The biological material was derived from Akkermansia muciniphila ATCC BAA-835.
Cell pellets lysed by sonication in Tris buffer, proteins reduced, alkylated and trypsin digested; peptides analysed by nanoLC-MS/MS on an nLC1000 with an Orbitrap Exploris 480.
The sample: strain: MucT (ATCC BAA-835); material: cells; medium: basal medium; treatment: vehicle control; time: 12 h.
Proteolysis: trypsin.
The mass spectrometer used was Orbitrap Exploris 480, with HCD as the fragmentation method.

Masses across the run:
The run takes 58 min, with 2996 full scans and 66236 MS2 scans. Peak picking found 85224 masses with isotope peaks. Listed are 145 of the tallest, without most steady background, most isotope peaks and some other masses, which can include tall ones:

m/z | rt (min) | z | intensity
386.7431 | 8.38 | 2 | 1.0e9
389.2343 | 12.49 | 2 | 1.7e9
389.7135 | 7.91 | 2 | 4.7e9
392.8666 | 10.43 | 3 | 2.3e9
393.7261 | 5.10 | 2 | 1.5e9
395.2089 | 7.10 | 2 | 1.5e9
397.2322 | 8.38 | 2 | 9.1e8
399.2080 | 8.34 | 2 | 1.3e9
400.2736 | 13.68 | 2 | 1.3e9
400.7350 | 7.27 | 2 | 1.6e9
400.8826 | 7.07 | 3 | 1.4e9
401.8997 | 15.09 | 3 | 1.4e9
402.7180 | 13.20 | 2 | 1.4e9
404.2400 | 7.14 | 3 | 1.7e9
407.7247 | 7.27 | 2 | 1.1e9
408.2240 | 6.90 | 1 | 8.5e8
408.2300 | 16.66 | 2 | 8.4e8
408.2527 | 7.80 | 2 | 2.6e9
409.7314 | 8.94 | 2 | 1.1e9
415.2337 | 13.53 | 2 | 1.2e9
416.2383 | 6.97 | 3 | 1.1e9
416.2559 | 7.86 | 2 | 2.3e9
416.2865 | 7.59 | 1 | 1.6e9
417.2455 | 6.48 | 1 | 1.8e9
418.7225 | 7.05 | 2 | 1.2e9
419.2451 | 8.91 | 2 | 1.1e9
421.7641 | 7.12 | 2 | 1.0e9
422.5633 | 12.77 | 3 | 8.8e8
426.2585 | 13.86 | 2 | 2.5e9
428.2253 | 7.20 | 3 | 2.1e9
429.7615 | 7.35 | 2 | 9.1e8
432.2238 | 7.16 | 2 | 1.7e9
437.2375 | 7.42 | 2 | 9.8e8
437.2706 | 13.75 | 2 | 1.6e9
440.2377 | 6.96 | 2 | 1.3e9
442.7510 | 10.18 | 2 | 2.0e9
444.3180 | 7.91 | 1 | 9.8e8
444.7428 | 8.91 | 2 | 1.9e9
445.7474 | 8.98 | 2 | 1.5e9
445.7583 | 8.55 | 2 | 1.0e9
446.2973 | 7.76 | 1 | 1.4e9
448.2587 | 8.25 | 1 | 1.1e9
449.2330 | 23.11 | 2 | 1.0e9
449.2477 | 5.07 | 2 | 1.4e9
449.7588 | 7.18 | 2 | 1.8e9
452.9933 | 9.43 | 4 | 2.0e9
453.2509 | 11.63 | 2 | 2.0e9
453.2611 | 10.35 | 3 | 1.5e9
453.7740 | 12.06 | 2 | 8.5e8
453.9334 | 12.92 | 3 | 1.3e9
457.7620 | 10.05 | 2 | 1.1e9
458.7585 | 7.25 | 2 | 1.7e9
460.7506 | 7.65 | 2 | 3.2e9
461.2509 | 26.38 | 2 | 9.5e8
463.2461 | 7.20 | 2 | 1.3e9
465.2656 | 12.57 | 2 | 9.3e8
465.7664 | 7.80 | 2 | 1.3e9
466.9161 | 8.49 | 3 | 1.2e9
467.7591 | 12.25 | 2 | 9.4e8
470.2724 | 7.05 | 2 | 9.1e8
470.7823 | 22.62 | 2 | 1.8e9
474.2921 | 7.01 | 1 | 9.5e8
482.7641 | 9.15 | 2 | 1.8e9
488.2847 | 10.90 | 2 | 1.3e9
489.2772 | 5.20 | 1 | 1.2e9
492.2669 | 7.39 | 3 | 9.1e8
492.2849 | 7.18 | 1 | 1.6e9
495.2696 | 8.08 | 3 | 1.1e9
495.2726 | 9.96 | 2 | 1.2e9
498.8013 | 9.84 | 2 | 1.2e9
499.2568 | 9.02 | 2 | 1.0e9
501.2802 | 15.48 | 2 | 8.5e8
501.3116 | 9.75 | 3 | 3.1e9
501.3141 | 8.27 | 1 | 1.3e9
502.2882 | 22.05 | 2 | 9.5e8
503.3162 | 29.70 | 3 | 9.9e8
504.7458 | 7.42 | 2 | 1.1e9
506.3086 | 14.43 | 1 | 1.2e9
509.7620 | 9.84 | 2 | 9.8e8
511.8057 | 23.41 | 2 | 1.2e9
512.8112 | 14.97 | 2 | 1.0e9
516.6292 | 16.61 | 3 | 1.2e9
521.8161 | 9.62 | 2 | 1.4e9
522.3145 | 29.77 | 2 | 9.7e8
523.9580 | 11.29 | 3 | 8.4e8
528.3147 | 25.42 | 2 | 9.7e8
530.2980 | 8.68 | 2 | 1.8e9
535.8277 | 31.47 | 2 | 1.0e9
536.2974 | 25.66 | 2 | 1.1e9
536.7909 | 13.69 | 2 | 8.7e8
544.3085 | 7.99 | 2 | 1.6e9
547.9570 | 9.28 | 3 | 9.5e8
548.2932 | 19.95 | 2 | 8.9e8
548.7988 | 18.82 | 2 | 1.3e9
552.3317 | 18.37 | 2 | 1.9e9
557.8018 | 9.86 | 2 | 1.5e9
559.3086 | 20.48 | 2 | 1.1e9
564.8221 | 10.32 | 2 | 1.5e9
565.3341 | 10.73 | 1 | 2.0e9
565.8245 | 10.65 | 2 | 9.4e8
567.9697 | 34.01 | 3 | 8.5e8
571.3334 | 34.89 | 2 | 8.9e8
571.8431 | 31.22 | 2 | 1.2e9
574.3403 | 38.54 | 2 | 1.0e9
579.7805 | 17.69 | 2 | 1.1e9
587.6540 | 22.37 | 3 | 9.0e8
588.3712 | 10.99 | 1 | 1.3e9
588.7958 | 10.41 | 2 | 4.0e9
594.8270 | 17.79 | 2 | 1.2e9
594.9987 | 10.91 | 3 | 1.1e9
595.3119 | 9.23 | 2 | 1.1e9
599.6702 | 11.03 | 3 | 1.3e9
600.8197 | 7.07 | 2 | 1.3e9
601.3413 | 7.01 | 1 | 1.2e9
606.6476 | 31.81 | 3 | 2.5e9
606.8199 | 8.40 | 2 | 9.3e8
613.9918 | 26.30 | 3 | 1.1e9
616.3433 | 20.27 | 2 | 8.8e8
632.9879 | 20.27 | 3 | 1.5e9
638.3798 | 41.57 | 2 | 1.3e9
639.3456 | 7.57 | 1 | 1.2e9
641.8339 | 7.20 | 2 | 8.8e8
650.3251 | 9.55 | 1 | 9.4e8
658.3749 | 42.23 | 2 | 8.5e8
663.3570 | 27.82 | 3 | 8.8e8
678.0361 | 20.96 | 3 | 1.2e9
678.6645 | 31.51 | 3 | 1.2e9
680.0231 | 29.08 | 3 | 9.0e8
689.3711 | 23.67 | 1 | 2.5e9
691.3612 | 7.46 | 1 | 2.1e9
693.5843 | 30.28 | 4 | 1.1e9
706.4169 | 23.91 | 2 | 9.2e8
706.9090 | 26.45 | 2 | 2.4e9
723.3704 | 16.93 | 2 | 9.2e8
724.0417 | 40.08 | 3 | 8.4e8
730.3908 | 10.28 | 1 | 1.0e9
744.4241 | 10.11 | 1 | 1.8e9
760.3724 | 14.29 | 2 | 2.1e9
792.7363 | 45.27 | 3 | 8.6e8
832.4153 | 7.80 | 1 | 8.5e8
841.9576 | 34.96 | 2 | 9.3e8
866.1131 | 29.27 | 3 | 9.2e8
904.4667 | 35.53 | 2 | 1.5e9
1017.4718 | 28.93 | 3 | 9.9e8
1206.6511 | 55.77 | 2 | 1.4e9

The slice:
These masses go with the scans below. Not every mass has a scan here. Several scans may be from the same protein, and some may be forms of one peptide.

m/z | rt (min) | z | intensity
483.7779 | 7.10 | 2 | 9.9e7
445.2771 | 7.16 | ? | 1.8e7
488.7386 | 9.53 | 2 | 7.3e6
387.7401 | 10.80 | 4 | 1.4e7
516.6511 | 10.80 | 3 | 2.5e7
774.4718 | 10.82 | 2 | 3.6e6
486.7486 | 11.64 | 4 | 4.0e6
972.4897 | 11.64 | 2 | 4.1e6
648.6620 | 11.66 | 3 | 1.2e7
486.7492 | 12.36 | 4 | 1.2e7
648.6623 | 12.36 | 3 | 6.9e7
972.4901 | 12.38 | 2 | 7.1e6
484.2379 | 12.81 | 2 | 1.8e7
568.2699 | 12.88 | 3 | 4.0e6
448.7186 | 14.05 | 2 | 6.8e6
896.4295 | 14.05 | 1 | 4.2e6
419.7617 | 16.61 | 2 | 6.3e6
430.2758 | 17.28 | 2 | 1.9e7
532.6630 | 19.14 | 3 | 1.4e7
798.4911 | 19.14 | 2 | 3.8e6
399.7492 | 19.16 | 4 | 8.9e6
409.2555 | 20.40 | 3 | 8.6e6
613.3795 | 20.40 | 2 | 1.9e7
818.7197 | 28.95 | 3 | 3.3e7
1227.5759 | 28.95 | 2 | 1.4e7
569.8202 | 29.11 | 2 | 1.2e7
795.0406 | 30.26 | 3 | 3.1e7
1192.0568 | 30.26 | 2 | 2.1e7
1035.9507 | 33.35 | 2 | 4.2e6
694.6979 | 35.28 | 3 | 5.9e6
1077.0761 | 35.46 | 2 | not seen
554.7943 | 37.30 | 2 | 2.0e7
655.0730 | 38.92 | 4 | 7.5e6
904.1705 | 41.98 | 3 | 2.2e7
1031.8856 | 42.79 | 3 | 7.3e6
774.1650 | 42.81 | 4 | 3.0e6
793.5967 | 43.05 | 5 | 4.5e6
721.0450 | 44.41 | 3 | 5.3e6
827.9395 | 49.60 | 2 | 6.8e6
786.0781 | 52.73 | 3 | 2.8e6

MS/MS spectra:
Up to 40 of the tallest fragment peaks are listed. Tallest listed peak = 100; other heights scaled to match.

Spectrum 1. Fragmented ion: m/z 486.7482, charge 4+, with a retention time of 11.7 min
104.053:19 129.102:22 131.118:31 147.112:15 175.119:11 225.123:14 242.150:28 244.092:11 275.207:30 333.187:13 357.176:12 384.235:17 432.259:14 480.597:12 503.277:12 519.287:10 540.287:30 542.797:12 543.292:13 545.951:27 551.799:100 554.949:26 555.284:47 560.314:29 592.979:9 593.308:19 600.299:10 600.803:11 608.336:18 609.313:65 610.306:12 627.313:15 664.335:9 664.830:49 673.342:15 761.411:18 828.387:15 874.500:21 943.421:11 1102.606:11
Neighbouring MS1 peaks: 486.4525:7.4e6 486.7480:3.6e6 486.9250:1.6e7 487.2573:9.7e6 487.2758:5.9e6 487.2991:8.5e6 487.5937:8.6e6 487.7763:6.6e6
Leading candidate: RLKEGDAGPNTGGMGAVASR, probable
Fragment ions: 104.053 immonium M, 175.119 y1+, 333.187 y3+, 432.259 y4+, 543.292 y6-NH3+, 560.314 y6+, 627.313 b13++, 673.342 y7-H2O+

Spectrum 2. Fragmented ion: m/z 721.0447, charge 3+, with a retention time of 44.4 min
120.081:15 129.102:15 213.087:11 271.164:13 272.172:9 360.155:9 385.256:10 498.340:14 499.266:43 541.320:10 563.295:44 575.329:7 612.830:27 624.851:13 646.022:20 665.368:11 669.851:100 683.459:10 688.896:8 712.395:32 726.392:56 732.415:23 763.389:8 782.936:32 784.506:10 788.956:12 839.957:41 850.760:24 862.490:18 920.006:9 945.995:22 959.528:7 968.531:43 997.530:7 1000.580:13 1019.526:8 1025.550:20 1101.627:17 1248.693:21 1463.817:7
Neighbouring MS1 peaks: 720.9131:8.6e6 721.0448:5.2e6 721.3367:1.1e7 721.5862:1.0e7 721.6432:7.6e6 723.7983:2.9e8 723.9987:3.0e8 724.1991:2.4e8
Leading candidate: no reliable match

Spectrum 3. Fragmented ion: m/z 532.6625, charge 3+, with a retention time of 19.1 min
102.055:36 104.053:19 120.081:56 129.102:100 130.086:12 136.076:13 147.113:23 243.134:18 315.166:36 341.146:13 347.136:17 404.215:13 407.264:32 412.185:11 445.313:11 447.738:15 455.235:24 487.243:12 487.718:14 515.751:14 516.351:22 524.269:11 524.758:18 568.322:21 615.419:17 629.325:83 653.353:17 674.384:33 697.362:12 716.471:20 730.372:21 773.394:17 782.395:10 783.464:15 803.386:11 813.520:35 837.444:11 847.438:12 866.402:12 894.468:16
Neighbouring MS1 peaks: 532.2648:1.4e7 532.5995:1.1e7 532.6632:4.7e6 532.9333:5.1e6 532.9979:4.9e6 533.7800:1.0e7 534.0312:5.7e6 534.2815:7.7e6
Leading candidate: IEKEIVAPTVAGLKK, secure
Fragment ions: 102.055 immonium E, 129.102 y1-H2O+, 130.086 y1-NH3+, 147.113 y1+, 243.134 b2+, 407.264 y8++, 445.313 y4+, 516.351 y5+, 615.419 y6+, 716.471 y7+, 783.464 b7+, 813.520 y8+
Probable second peptide in the scan: NRPSLEEFEKKMETHKK, charge 4, m/z 533.53; its peaks: 455.235 b4+, 568.322 b5+, 697.362 b6+, 773.394 y6+

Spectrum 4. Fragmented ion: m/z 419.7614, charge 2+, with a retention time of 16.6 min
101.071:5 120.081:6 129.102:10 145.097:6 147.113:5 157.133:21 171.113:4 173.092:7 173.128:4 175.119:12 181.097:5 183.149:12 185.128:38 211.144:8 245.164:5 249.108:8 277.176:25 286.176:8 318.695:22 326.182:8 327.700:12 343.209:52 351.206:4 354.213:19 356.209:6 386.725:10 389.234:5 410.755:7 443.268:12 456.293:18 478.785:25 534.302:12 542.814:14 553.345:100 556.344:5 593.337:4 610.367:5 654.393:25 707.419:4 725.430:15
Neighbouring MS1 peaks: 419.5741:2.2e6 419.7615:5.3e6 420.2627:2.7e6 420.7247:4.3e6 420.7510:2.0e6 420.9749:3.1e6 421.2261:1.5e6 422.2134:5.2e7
Leading candidate: LATPIPAR, secure
Fragment ions: 145.097 internal AT-CO, 157.133 a2+, 173.092 internal AT, 175.119 y1+, 183.149 internal PI-CO, 185.128 b2+, 211.144 internal PI, 277.176 y5++, 286.176 b3+, 318.695 y6-H2O++, 326.182 y3-NH3+, 327.700 y6++, 343.209 y3+, 354.213 y7-H2O++, 410.755 precursor-H2O++, 456.293 y4+, 553.345 y5+, 654.393 y6+, 707.419 y7-H2O+, 725.430 y7+

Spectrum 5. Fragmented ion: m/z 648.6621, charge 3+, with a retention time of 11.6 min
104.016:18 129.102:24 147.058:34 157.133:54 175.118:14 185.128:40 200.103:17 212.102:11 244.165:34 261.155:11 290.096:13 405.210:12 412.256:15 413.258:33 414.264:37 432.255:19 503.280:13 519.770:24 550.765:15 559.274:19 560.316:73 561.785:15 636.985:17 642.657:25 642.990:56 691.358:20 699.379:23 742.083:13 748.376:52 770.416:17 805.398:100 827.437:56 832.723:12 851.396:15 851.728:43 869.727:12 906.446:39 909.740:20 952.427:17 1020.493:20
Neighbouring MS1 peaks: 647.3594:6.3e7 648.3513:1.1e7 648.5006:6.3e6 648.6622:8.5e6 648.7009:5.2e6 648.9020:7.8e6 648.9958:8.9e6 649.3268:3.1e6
The same neutral mass as scan 1, in a different charge state and at about the same time. The peaks in common include that scan's y1+, y4+ and y6+.
Leading candidate: RLKEGDAGPNTGGMGAVASR, secure
Fragment ions: 175.118 y1+, 212.102 internal PN, 432.255 y4+, 519.770 b10++, 550.765 y12-NH3++, 559.274 y12++, 560.316 y6+, 561.785 b11-NH3++, 642.657 precursor-H2O+++, 642.990 precursor-NH3+++, 691.358 y7+, 699.379 b6+, 748.376 y8+, 770.416 b7+, 805.398 y9+, 827.437 b8+, 906.446 y10+, 1020.493 y11+

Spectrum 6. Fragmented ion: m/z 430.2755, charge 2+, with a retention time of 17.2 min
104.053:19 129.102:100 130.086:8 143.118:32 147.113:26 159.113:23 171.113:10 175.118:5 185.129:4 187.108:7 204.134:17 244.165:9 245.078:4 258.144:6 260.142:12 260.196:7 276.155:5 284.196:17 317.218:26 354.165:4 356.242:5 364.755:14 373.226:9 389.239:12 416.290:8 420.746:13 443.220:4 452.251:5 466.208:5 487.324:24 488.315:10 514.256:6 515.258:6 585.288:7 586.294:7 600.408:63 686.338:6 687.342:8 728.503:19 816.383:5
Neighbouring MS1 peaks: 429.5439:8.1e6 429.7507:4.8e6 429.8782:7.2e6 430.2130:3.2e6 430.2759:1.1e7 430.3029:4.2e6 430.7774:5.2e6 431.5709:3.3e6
Leading candidate: MKIAVIGK, secure
Fragment ions: 104.053 immonium M, 129.102 y1-H2O+, 130.086 y1-NH3+, 147.113 y1+, 185.129 internal IA, 187.108 y2-NH3+, 204.134 y2+, 244.165 y5++, 260.142 b2+, 284.196 internal IAV, 317.218 y3+, 356.242 y7-NH3++, 364.755 y7++, 373.226 b3+, 416.290 y4+, 487.324 y5+, 600.408 y6+, 728.503 y7+
Probable second peptide in the scan: GLSVDETAAHMR, charge 3, m/z 429.54; its peaks: 171.113 b2+, 175.118 y1+, 258.144 b3+, 443.220 y3+, 514.256 y4+, 585.288 y5+, 686.338 y6+

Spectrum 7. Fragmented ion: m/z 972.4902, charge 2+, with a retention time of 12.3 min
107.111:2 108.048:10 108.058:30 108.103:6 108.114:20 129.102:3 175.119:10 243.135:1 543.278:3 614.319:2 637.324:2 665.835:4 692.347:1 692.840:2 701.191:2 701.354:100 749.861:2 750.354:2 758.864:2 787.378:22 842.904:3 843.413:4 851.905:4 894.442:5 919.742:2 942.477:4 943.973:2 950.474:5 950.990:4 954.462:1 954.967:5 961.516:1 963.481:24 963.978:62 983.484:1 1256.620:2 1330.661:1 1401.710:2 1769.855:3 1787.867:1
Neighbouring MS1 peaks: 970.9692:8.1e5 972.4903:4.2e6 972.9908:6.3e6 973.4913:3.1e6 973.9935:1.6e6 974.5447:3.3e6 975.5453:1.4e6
Leading candidate: LKEGDAGPNTGGMGAVASRR, probable
Fragment ions: 175.119 y1+, 543.278 b5+, 614.319 b6+, 637.324 y13++, 665.835 y14++, 692.347 y15-H2O++, 692.840 y15-NH3++, 701.354 y15++, 749.861 y16-H2O++, 750.354 y16-NH3++, 758.864 y16++, 787.378 y17++, 842.904 y18-H2O++, 843.413 y18-H2O++ isotope, 851.905 y18++, 963.481 precursor-H2O++, 963.978 precursor-NH3++, 983.484 b10+, 1256.620 y13-NH3+, 1330.661 y14+, 1401.710 y15+, 1769.855 b19+

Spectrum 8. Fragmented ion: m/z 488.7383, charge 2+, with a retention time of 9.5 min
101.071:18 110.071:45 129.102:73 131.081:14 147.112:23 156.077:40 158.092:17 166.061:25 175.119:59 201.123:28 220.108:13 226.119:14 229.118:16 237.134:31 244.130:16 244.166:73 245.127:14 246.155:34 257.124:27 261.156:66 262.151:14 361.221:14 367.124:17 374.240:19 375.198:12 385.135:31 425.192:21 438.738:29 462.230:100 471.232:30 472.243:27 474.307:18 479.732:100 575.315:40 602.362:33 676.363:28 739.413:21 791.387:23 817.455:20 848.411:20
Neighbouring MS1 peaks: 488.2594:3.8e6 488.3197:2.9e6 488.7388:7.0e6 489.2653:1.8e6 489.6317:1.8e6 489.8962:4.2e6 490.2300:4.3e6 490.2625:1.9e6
Leading candidate: QGDTLSEAR, secure
Fragment ions: 101.071 a1+, 158.092 a2+, 175.119 y1+, 246.155 y2+, 375.198 y3+, 385.135 b4-NH3+, 462.230 y4+, 479.732 precursor-H2O++, 575.315 y5+, 676.363 y6+, 791.387 y7+, 848.411 y8+

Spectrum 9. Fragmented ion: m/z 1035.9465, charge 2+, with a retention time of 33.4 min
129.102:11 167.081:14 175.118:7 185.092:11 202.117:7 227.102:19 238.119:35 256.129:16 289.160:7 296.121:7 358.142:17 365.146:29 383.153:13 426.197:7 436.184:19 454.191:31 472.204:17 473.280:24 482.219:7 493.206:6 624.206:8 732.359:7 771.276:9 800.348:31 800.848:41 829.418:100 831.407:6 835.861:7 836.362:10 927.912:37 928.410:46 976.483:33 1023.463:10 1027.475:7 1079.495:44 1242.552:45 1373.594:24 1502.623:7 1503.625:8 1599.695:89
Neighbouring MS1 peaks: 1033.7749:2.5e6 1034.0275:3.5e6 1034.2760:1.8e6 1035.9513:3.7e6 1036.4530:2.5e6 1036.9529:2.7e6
Leading candidate: ESPSAPEMYCFPGSDAINR, secure
Fragment ions: 167.081 internal SP-H2O, 175.118 y1+, 185.092 internal SP, 227.102 internal PE, 238.119 internal PSA-H2O, 256.129 internal PSA, 289.160 y2+, 296.121 b3-H2O+, 358.142 internal PEM, 383.153 b4-H2O+, 454.191 b5-H2O+, 472.204 b5+, 473.280 y4+, 732.359 y7+, 800.348 y14++, 800.848 y14++ isotope, 829.418 y8+, 835.861 y15++, 836.362 y15++ isotope, 927.912 y17++, 928.410 y17++ isotope, 976.483 y9+, 1079.495 y10+, 1242.552 y11+, 1373.594 y12+, 1502.623 y13+, 1503.625 y13+ isotope, 1599.695 y14+

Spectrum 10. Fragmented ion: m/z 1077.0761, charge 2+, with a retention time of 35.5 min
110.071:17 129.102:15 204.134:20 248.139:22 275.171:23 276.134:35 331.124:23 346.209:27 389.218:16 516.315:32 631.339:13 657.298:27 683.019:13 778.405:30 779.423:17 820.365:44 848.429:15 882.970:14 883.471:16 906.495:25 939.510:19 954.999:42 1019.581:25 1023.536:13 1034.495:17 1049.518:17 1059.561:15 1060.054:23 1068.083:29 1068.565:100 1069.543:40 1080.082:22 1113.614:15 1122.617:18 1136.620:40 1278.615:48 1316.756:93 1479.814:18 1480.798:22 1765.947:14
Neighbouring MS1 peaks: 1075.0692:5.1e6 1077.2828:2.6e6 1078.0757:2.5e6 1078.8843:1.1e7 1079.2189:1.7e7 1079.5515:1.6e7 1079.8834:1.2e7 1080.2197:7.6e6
Leading candidate: QFIGNNYPTVLKFDGLAAGK, secure
Fragment ions: 129.102 y1-H2O+, 204.134 y2+, 248.139 a2+, 275.171 y3+, 276.134 b2+, 346.209 y4+, 389.218 b3+, 516.315 y6+, 631.339 y7+, 657.298 b6-NH3+, 778.405 y8+, 820.365 b7-NH3+, 882.970 y17++, 883.471 y17++ isotope, 906.495 y9+, 939.510 y18++, 1019.581 y10+, 1068.565 precursor-NH3++, 1316.756 y13+, 1479.814 y14+

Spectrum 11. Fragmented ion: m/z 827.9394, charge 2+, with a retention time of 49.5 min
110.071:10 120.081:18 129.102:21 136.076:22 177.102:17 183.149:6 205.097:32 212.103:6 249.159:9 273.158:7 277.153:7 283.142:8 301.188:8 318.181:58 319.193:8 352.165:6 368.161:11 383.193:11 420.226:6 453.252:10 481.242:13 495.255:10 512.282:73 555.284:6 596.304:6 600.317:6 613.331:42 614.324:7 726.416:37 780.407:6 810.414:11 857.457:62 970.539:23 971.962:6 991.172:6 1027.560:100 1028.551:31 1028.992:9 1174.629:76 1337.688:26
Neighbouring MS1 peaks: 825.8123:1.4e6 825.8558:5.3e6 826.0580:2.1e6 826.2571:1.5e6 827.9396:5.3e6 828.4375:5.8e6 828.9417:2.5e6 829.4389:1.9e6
Leading candidate: GFLYFGLMLTPNGPK, secure
Fragment ions: 120.081 immonium F, 129.102 y1-H2O+, 136.076 immonium Y, 177.102 a2+, 205.097 b2+, 212.103 internal PN, 249.159 internal LY-CO, 277.153 internal LY, 301.188 y3+, 318.181 b3+, 368.161 internal YFG, 420.226 y8-H2O++, 453.252 a4+, 481.242 b4+, 495.255 y5-NH3+, 512.282 y5+, 596.304 y6-NH3+, 613.331 y6+, 726.416 y7+, 780.407 b7-H2O+, 857.457 y8+, 970.539 y9+, 1027.560 y10+, 1174.629 y11+, 1337.688 y12+

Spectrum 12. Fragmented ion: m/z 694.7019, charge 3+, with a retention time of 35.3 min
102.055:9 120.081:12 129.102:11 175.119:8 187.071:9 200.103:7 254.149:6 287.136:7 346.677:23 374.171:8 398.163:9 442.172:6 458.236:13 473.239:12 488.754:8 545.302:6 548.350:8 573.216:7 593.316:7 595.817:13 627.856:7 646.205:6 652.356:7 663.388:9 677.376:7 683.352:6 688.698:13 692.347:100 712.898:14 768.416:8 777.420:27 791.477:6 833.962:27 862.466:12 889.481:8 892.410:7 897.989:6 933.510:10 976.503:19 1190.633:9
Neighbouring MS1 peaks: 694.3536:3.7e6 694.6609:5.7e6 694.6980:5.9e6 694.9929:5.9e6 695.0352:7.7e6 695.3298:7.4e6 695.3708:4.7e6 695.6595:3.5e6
Leading candidate: ESAQLEASKEFAKDFLLR, secure
Fragment ions: 102.055 a1+, 120.081 immonium F, 175.119 y1+, 287.136 internal SAQ, 398.163 b4-H2O+, 548.350 y4+, 663.388 y5+, 677.376 y11++, 688.698 precursor-H2O+++, 712.898 y12++, 768.416 y13-H2O++, 777.420 y13++, 791.477 y6+, 833.962 y14++, 889.481 y15-NH3++, 897.989 y15++, 933.510 y16++

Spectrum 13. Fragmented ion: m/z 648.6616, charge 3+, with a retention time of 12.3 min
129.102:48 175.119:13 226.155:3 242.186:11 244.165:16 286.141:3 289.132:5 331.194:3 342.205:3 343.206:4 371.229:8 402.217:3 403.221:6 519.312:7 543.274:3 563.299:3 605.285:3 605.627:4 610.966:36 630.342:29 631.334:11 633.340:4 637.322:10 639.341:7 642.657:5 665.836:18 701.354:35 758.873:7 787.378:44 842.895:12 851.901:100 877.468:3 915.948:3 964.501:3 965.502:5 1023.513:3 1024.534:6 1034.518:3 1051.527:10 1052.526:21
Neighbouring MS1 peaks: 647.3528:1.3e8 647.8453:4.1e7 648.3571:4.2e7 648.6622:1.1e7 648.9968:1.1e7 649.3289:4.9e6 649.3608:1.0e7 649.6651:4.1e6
The same neutral mass as scan 7, in a different charge state and at about the same time. Shared peaks include that scan's b5+, y1+, y13++, y14++, y15++, y16++, y17++ and y18++.
Leading candidate: LKEGDAGPNTGGMGAVASRR, probable
Fragment ions: 175.119 y1+, 242.186 b2+, 371.229 b3+, 543.274 b5+, 610.966 y19+++, 637.322 y13++, 642.657 precursor-H2O+++, 665.836 y14++, 701.354 y15++, 758.873 y16++, 787.378 y17++, 842.895 y18-H2O++, 851.901 y18++, 915.948 y19++

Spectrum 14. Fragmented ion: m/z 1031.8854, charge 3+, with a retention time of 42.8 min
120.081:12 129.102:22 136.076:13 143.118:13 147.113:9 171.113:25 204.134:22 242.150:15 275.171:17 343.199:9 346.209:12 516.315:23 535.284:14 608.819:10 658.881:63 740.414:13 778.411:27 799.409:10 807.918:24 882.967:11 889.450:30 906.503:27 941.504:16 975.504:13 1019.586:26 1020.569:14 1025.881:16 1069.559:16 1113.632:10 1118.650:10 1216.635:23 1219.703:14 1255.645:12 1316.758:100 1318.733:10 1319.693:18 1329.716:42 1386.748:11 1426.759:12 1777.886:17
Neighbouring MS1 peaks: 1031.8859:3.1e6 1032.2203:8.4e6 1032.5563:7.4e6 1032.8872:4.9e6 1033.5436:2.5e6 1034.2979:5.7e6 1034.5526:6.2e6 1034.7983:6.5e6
Relative to scan 10, the neutral mass is about 940.50 Da heavier. Shared peaks include that scan's y3+, y4+, y6+, y8+, y9+, y10+, y13+ and y17++. Shifted by that mass: that scan's b2+ to 1216.635 (b11+ here), b3+ to 1329.716 (b12+ here).
Leading candidate: VAATLEEARQFIGNNYPTVLKFDGLAAGK, secure
Fragment ions: 120.081 immonium F, 129.102 y1-H2O+, 136.076 immonium Y, 143.118 a2+, 147.113 y1+, 171.113 b2+, 204.134 y2+, 242.150 b3+, 275.171 y3+, 343.199 b4+, 346.209 y4+, 516.315 y6+, 535.284 b10++, 608.819 b11++, 658.881 y13++, 740.414 y14++, 778.411 y8+, 799.409 b15-NH3++, 807.918 b15++, 882.967 y17++, 889.450 b16++, 906.503 y9+, 941.504 b9+, 1019.586 y10+, 1025.881 precursor-H2O+++, 1069.559 b10+, 1118.650 y11+, 1216.635 b11+, 1219.703 y12+, 1316.758 y13+, 1319.693 y24++, 1329.716 b12+, 1386.748 b13+, 1426.759 y26++, 1777.886 b16+

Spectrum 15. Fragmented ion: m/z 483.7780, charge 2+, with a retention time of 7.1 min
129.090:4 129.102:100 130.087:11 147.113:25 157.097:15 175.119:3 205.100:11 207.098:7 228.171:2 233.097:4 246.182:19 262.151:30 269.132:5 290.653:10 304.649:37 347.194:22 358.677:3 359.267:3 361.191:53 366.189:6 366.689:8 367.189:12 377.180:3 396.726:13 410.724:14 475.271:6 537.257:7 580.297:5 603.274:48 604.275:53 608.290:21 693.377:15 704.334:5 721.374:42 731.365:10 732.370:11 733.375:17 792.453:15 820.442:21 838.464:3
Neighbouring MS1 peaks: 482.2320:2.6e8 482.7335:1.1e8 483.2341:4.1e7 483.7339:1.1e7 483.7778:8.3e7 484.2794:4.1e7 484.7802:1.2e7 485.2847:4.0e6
Leading candidate: GGREHALVK, secure
Fragment ions: 129.102 y1-H2O+, 130.087 y1-NH3+, 147.113 y1+, 228.171 y2-H2O+, 246.182 y2+, 269.132 b5++, 304.649 b6++, 359.267 y3+, 361.191 b7++, 410.724 b8++, 537.257 b5+, 580.297 a6+, 608.290 b6+, 693.377 a7+, 721.374 b7+, 792.453 a8+, 820.442 b8+

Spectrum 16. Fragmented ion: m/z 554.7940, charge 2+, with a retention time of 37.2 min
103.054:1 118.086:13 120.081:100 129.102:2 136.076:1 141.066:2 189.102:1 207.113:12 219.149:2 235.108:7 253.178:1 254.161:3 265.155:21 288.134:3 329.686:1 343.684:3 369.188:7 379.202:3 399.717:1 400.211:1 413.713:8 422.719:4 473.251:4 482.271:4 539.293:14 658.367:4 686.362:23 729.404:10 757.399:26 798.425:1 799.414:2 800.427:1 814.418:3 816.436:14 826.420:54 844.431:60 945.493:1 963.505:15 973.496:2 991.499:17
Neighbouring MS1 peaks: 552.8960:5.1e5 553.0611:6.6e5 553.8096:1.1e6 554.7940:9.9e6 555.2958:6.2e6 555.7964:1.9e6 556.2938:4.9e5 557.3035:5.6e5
Leading candidate: RPDIGFASFV, secure
Fragment ions: 118.086 y1+, 120.081 immonium F, 207.113 internal SF-CO, 235.108 internal SF, 254.161 b2+, 265.155 y2+, 343.684 b6++, 369.188 b3+, 379.202 b7++, 413.713 b8-H2O++, 422.719 b8++, 482.271 b4+, 539.293 b5+, 658.367 a6+, 686.362 b6+, 729.404 a7+, 757.399 b7+, 816.436 a8+, 826.420 b8-H2O+, 844.431 b8+, 963.505 a9+, 973.496 b9-H2O+, 991.499 b9+

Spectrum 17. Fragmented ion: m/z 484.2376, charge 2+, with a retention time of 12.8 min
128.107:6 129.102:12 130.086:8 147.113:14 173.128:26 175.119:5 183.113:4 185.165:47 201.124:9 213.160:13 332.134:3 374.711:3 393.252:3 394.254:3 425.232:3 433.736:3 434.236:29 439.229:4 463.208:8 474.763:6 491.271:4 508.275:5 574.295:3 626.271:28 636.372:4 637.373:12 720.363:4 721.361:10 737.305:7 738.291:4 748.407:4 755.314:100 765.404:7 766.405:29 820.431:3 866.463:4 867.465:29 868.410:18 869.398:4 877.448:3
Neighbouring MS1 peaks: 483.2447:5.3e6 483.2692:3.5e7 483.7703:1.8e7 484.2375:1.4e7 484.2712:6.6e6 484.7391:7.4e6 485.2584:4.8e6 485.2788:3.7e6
Leading candidate: VIEYNC[Propionamide]R, favoured
Fragment ions: 175.119 y1+, 185.165 a2+, 213.160 b2+, 332.134 y2-NH3+, 463.208 y3+, 626.271 y4+, 737.305 y5-H2O+, 738.291 y5-NH3+, 755.314 y5+

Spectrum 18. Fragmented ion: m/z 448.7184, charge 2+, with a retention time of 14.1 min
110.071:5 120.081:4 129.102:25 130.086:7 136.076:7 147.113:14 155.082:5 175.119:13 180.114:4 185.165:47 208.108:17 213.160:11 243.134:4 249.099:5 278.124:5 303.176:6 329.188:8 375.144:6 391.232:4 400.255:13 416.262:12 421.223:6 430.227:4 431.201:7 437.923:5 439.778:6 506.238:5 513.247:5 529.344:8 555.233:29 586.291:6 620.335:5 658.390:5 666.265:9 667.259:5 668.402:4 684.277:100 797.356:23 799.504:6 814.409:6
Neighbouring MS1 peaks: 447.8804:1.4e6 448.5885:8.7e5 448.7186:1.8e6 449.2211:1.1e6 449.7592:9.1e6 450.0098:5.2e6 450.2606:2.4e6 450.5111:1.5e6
Leading candidate: VIEYNCR, secure
Fragment ions: 136.076 immonium Y, 175.119 y1+, 185.165 a2+, 213.160 b2+, 243.134 internal IE, 278.124 y2+, 375.144 y3-NH3+, 555.233 y4+, 666.265 y5-H2O+, 684.277 y5+, 797.356 y6+

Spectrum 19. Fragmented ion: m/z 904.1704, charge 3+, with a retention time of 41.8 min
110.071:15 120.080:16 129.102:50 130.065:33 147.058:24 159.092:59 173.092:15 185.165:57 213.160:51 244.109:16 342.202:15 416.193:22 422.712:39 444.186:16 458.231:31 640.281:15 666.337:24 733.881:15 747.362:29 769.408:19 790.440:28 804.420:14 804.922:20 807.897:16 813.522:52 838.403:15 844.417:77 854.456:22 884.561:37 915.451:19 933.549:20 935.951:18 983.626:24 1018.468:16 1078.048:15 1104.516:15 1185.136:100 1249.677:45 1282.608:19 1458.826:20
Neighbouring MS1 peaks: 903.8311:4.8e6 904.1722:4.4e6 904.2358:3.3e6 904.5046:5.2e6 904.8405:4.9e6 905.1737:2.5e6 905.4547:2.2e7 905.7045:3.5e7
Leading candidate: LVEPEMMERIEKEIVAPTVAGLKK, probable
Fragment ions: 129.102 y1-H2O+, 185.165 a2+, 213.160 b2+, 342.202 b3+, 790.440 y21+++, 807.897 b13++, 813.522 y8+, 884.561 y9+, 983.626 y10+, 1185.136 y21++, 1249.677 y22++

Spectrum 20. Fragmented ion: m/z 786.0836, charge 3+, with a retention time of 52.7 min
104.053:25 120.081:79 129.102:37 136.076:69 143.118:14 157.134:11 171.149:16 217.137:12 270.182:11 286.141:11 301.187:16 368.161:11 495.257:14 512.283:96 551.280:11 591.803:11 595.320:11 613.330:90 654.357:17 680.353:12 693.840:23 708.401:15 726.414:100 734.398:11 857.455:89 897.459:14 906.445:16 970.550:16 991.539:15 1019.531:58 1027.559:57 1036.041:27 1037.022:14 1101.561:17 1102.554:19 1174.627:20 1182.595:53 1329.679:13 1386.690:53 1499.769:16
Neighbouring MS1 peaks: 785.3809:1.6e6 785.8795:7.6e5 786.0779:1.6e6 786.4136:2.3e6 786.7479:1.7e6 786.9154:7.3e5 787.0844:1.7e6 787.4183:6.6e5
Relative to scan 11, this peptide measures about 701.36 Da heavier. The peaks in common include that scan's y3+, y5+, y6+, y7+, y8+, y9+, y10+ and y11+. Moved by the same mass: scan 11's b2+ to 906.445 (b8+ here), b3+ to 1019.531 (b9+ here), b4+ to 1182.595 (b10+ here).
Leading candidate: DGLPYRGFLYFGLMLTPNGPK, probable
Fragment ions: 104.053 immonium M, 120.081 immonium F, 129.102 y1-H2O+, 136.076 immonium Y, 286.141 b3+, 301.187 y3+, 368.161 internal YFG, 495.257 y5-NH3+, 512.283 y5+, 591.803 b10++, 595.320 y6-H2O+, 613.330 y6+, 693.840 b12++, 708.401 y7-H2O+, 726.414 y7+, 734.398 internal PYRGFL, 857.455 y8+, 906.445 b8+, 970.550 y9+, 991.539 a9+, 1019.531 b9+, 1027.559 y10+, 1036.041 y18++, 1174.627 y11+, 1182.595 b10+, 1386.690 b12+, 1499.769 b13+

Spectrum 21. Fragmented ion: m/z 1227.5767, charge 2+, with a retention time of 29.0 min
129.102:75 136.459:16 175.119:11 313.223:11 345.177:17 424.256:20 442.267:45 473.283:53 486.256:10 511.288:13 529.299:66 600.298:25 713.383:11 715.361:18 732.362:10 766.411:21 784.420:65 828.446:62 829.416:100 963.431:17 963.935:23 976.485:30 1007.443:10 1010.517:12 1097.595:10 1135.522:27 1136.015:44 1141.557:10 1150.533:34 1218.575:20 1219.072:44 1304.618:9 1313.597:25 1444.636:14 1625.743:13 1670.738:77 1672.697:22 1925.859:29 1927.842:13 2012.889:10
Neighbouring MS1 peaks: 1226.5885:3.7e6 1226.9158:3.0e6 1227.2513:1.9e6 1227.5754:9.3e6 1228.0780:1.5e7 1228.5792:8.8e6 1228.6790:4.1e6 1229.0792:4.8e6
Relative to scan 9, the neutral mass is about 383.26 Da heavier. The peaks in common include scan 9's y1+, y4+, y7+, y8+ and y9+.
Leading candidate: ALKESPSAPEMYC[Propionamide]FPGSDAINR, probable
Fragment ions: 175.119 y1+, 313.223 b3+, 345.177 internal KES, 424.256 b4-H2O+, 442.267 b4+, 473.283 y4+, 511.288 b5-H2O+, 529.299 b5+, 713.383 b7+, 732.362 y7+, 766.411 b8-H2O+, 784.420 b8+, 829.416 y8+, 963.431 y17++, 963.935 y17++ isotope, 976.485 y9+, 1010.517 b10+, 1135.522 y20++, 1136.015 y20++ isotope, 1141.557 b11+, 1150.533 y10+, 1218.575 precursor-H2O++, 1219.072 precursor-NH3++, 1304.618 b12+, 1313.597 y11+, 1444.636 y12+, 1625.743 b14+, 1670.738 y14+, 1925.859 y17+, 2012.889 y18+

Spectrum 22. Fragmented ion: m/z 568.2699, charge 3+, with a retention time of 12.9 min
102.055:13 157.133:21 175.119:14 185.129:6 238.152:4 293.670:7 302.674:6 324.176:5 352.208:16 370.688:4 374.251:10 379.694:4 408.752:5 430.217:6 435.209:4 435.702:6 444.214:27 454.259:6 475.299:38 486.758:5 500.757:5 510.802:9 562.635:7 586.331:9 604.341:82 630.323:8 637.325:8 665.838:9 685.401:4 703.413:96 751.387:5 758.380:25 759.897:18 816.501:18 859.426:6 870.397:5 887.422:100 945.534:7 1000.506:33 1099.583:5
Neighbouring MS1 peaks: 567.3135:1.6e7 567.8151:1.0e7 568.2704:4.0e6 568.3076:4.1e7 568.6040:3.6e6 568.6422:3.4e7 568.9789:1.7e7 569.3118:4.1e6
Compared with scan 13, the neutral mass is about 241.18 Da lighter. Recurring here: scan 13's y1+, y13++ and y14++.
Leading candidate: EGDAGPNTGGMGAVASRR, uncertain
Fragment ions: 102.055 a1+, 175.119 y1+, 637.325 y13++, 665.838 y14++
Probable second peptide in the scan: AIDRSSQEIVETAKR, charge 3, m/z 568.31; its peaks: 185.129 b2+, 374.251 y3+, 475.299 y4+, 604.341 y5+, 630.323 b6+, 703.413 y6+, 758.380 b7+, 887.422 b8+, 945.534 y8+, 1000.506 b9+

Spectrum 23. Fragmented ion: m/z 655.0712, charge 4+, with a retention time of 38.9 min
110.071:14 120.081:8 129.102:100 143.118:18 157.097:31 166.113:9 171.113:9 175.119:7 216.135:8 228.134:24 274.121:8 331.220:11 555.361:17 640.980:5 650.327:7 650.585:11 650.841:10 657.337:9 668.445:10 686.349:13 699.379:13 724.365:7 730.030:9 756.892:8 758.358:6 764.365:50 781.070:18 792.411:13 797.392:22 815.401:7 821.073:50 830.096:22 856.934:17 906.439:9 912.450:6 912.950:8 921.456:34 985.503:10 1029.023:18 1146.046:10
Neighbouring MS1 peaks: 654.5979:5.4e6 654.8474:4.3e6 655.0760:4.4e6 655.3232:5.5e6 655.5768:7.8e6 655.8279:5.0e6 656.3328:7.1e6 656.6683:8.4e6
Leading candidate: GVAVCMSKEEADSFLKEVFTDRR, probable
Fragment ions: 120.081 immonium F, 129.102 a2+, 143.118 internal VA-CO, 157.097 b2+, 166.113 y2++, 171.113 internal VA, 175.119 y1+, 216.135 internal SK, 228.134 b3+, 274.121 internal AVC, 331.220 y2+, 657.337 y16+++, 686.349 y17+++, 699.379 y11++, 730.030 y18+++, 756.892 y12++, 764.365 y19+++, 792.411 y13++, 797.392 y20+++, 821.073 y21+++, 856.934 y14++, 912.450 y15-H2O++, 912.950 y15-NH3++, 921.456 y15++, 985.503 y16++, 1029.023 y17++, 1146.046 y19++

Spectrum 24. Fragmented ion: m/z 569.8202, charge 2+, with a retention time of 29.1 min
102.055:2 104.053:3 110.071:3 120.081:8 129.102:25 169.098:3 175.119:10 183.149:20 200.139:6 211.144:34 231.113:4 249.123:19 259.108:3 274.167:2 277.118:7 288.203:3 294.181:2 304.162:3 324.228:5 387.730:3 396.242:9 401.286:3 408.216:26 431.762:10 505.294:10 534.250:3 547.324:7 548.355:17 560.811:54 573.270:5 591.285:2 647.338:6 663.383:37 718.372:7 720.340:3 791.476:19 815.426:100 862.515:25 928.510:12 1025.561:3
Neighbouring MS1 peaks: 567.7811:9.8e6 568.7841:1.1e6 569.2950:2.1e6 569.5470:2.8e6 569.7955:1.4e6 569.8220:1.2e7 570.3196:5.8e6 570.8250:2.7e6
Against scan 12, the neutral mass is about 943.46 Da lighter. The peaks in common include that scan's y1+, y4+, y5+ and y6+.
Leading candidate: EFAKDFLLR, probable
Fragment ions: 102.055 a1+, 120.081 immonium F, 175.119 y1+, 200.139 internal AK, 249.123 a2+, 259.108 b2-H2O+, 277.118 b2+, 288.203 y2+, 387.730 y6-NH3++, 396.242 y6++, 401.286 y3+, 431.762 y7++, 505.294 y8++, 548.355 y4+, 560.811 precursor-H2O++, 573.270 b5-H2O+, 663.383 y5+, 720.340 b6-H2O+, 791.476 y6+, 862.515 y7+
Probable second peptide in the scan: LPIPALTEER, charge 2, m/z 569.83; its peaks: 211.144 b2+, 304.162 y2+, 324.228 b3+, 534.250 y4+, 647.338 y5+, 718.372 y6+, 815.426 y7+, 928.510 y8+, 1025.561 y9+

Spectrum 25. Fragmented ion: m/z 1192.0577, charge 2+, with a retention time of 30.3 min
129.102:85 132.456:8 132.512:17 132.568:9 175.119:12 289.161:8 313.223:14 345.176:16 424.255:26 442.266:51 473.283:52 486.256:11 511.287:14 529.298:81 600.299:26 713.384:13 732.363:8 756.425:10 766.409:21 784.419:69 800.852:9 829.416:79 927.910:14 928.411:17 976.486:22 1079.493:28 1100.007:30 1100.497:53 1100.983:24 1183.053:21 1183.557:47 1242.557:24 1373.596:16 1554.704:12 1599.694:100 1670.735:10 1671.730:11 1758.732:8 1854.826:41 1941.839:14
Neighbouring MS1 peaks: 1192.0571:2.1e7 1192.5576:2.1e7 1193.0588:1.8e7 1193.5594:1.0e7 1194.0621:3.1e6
Compared with scan 21, the neutral mass is about 71.04 Da lighter. Shared peaks include scan 21's b5+, b7+, b8+, y1+, y4+, y7+, y8+ and y9+. Shifted by that mass: scan 21's b14+ to 1554.704, y10+ to 1079.493, y11+ to 1242.557, y12+ to 1373.596, y14+ to 1599.694.
Leading candidate: ALKESPSAPEMYCFPGSDAINR, secure
Fragment ions: 175.119 y1+, 289.161 y2+, 313.223 b3+, 345.176 internal KES, 424.255 b4-H2O+, 442.266 b4+, 473.283 y4+, 511.287 b5-H2O+, 529.298 b5+, 713.384 b7+, 732.363 y7+, 756.425 a8+, 766.409 b8-H2O+, 784.419 b8+, 829.416 y8+, 927.910 y17++, 928.411 y17++ isotope, 976.486 y9+, 1079.493 y10+, 1183.053 precursor-H2O++, 1183.557 precursor-H2O++ isotope, 1242.557 y11+, 1373.596 y12+, 1554.704 b14+, 1599.694 y14+, 1670.735 y15+, 1671.730 y15+ isotope, 1854.826 y17+, 1941.839 y18+

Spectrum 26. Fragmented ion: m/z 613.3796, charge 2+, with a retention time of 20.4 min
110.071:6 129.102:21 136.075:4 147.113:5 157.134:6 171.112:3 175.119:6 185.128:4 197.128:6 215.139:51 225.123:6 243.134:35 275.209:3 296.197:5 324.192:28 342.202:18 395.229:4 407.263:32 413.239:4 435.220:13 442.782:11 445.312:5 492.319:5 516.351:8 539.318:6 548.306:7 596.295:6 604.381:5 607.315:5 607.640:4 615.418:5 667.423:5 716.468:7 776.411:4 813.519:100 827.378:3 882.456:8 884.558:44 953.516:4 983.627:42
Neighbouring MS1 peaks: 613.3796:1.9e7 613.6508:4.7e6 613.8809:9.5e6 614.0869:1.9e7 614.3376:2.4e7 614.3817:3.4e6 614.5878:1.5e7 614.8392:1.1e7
Compared with scan 3, this peptide measures about 370.22 Da lighter. Recurring here: that scan's y1+, y4+, y5+, y6+, y7+, y8+ and y8++. Shifted by that mass: scan 3's b7+ to 413.239 (b4+ here).
Leading candidate: EIVAPTVAGLKK, secure
Fragment ions: 129.102 y1-H2O+, 147.113 y1+, 171.112 internal VA, 215.139 a2+, 225.123 b2-H2O+, 243.134 b2+, 275.209 y2+, 324.192 b3-H2O+, 342.202 b3+, 395.229 b4-H2O+, 407.263 y8++, 413.239 b4+, 442.782 y9++, 445.312 y4+, 492.319 y10++, 516.351 y5+, 539.318 internal PTVAGL, 604.381 precursor-H2O++, 615.418 y6+, 716.468 y7+, 813.519 y8+, 884.558 y9+, 983.627 y10+

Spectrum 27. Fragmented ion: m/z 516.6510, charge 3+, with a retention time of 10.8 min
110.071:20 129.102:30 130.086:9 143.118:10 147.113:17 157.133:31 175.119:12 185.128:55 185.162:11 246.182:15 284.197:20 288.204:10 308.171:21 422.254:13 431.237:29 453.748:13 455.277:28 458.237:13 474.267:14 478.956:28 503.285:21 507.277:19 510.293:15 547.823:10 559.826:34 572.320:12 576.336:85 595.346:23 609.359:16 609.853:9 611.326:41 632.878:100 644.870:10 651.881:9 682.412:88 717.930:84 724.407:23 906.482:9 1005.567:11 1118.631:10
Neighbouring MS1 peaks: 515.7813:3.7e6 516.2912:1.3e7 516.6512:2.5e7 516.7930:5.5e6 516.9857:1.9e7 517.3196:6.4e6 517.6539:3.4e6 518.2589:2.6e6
Against scan 15, the neutral mass is about 581.39 Da heavier. Recurring here: scan 15's y1+ and y2+. Moved by the same mass, divided by the ion's charge: scan 15's b5++ to 559.826 (b11++ here), b6++ to 595.346 (b12++ here), b7++ to 651.881 (b13++ here).
Leading candidate: IAVIGKGGREHALVK, secure
Fragment ions: 110.071 immonium H, 129.102 y1-H2O+, 130.086 y1-NH3+, 147.113 y1+, 157.133 a2+, 185.128 b2+, 246.182 y2+, 284.197 b3+, 422.254 y12+++, 455.277 y13+++, 478.956 y14+++, 547.823 y10++, 559.826 b11++, 576.336 y11++, 595.346 b12++, 632.878 y12++, 651.881 b13++, 682.412 y13++, 717.930 y14++

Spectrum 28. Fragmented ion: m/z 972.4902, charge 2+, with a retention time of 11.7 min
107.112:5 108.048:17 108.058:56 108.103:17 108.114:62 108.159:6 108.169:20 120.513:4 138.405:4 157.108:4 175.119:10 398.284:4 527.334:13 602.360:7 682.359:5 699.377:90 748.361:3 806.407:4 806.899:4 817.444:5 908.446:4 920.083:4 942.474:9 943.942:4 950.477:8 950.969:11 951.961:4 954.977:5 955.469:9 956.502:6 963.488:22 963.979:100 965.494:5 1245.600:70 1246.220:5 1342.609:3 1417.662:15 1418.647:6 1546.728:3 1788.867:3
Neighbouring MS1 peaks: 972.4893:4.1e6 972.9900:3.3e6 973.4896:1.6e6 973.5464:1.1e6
Leading candidate: RLKEGDAGPNTGGMGAVASR, probable
Fragment ions: 157.108 y1-H2O+, 175.119 y1+, 398.284 b3+, 527.334 b4+, 682.359 b6-NH3+, 699.377 b6+, 748.361 b16-NH3++, 806.407 b17++, 963.488 precursor-H2O++, 963.979 precursor-NH3++, 1245.600 y14+, 1342.609 y15-H2O+, 1417.662 y16+

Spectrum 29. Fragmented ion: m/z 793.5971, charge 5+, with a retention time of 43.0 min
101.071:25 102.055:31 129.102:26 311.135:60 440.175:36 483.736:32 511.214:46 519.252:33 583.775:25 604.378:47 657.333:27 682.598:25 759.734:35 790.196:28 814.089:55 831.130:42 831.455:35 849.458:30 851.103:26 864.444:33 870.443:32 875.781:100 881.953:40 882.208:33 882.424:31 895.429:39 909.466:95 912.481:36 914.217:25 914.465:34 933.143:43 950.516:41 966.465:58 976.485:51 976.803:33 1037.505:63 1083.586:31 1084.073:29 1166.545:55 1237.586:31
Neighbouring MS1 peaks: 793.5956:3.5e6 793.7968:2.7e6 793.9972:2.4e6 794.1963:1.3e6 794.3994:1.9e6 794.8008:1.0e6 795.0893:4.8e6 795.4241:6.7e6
Leading candidate: no reliable match

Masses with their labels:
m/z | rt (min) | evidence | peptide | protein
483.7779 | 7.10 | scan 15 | GGREHALVK | purD
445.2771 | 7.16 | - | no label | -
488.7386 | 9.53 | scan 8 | QGDTLSEAR | purD
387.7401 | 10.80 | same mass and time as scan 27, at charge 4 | IAVIGKGGREHALVK | purD
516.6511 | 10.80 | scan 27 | IAVIGKGGREHALVK | purD
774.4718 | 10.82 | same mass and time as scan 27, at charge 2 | IAVIGKGGREHALVK | purD
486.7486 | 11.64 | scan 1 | RLKEGDAGPNTGGMGAVASR | purD
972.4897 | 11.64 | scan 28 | RLKEGDAGPNTGGMGAVASR | purD
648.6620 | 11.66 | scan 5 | RLKEGDAGPNTGGMGAVASR | purD
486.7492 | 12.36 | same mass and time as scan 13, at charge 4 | LKEGDAGPNTGGMGAVASRR | purD
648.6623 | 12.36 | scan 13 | LKEGDAGPNTGGMGAVASRR | purD
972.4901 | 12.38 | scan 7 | LKEGDAGPNTGGMGAVASRR | purD
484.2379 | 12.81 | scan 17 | VIEYNC[Propionamide]R (uncertain) | purD, if the peptide is right
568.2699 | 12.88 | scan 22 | EGDAGPNTGGMGAVASRR (uncertain) | purD, if the peptide is right
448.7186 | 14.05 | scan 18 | VIEYNCR | purD
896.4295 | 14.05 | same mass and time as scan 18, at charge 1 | VIEYNCR | purD
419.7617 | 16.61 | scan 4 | LATPIPAR | purD
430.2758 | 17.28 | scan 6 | MKIAVIGK | purD
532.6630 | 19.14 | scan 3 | IEKEIVAPTVAGLKK | purD
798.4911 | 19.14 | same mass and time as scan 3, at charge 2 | IEKEIVAPTVAGLKK | purD
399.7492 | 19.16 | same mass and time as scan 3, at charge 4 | IEKEIVAPTVAGLKK | purD
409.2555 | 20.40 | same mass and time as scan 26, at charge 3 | EIVAPTVAGLKK | purD
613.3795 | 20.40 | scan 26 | EIVAPTVAGLKK | purD
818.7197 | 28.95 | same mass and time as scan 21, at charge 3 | ALKESPSAPEMYC[Propionamide]FPGSDAINR | purD
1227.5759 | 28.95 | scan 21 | ALKESPSAPEMYC[Propionamide]FPGSDAINR | purD
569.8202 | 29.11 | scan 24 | EFAKDFLLR | purD
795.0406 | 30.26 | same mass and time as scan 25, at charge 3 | ALKESPSAPEMYCFPGSDAINR | purD
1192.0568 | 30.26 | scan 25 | ALKESPSAPEMYCFPGSDAINR | purD
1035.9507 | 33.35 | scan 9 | ESPSAPEMYCFPGSDAINR | purD
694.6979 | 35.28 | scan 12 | ESAQLEASKEFAKDFLLR | purD
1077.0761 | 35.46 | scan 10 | QFIGNNYPTVLKFDGLAAGK | purD
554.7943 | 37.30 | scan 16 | RPDIGFASFV | purD
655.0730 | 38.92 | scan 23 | GVAVCMSKEEADSFLKEVFTDRR | purD
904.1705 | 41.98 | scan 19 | LVEPEMMERIEKEIVAPTVAGLKK | purD
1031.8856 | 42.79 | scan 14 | VAATLEEARQFIGNNYPTVLKFDGLAAGK | purD
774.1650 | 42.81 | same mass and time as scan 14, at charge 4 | VAATLEEARQFIGNNYPTVLKFDGLAAGK | purD
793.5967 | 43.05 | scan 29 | no label | -
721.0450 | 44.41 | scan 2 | no label | -
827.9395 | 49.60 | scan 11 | GFLYFGLMLTPNGPK | purD
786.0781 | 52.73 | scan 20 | DGLPYRGFLYFGLMLTPNGPK | purD

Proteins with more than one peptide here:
- Scans 1, 3, 4, 5, 6, 7, 8, 9, 10, 11, 12, 13, 14, 15, 16, 18, 19, 20, 21, 23, 24, 25, 26, 27 and 28: 21 peptides of Phosphoribosylamine--glycine ligase (purD, B2UN65). These scans cover residues 1-47, 95-112, 122-173, 212-284, 383-391 and 409-418 of its 418 residues. Scans 17 and 22 may belong here too.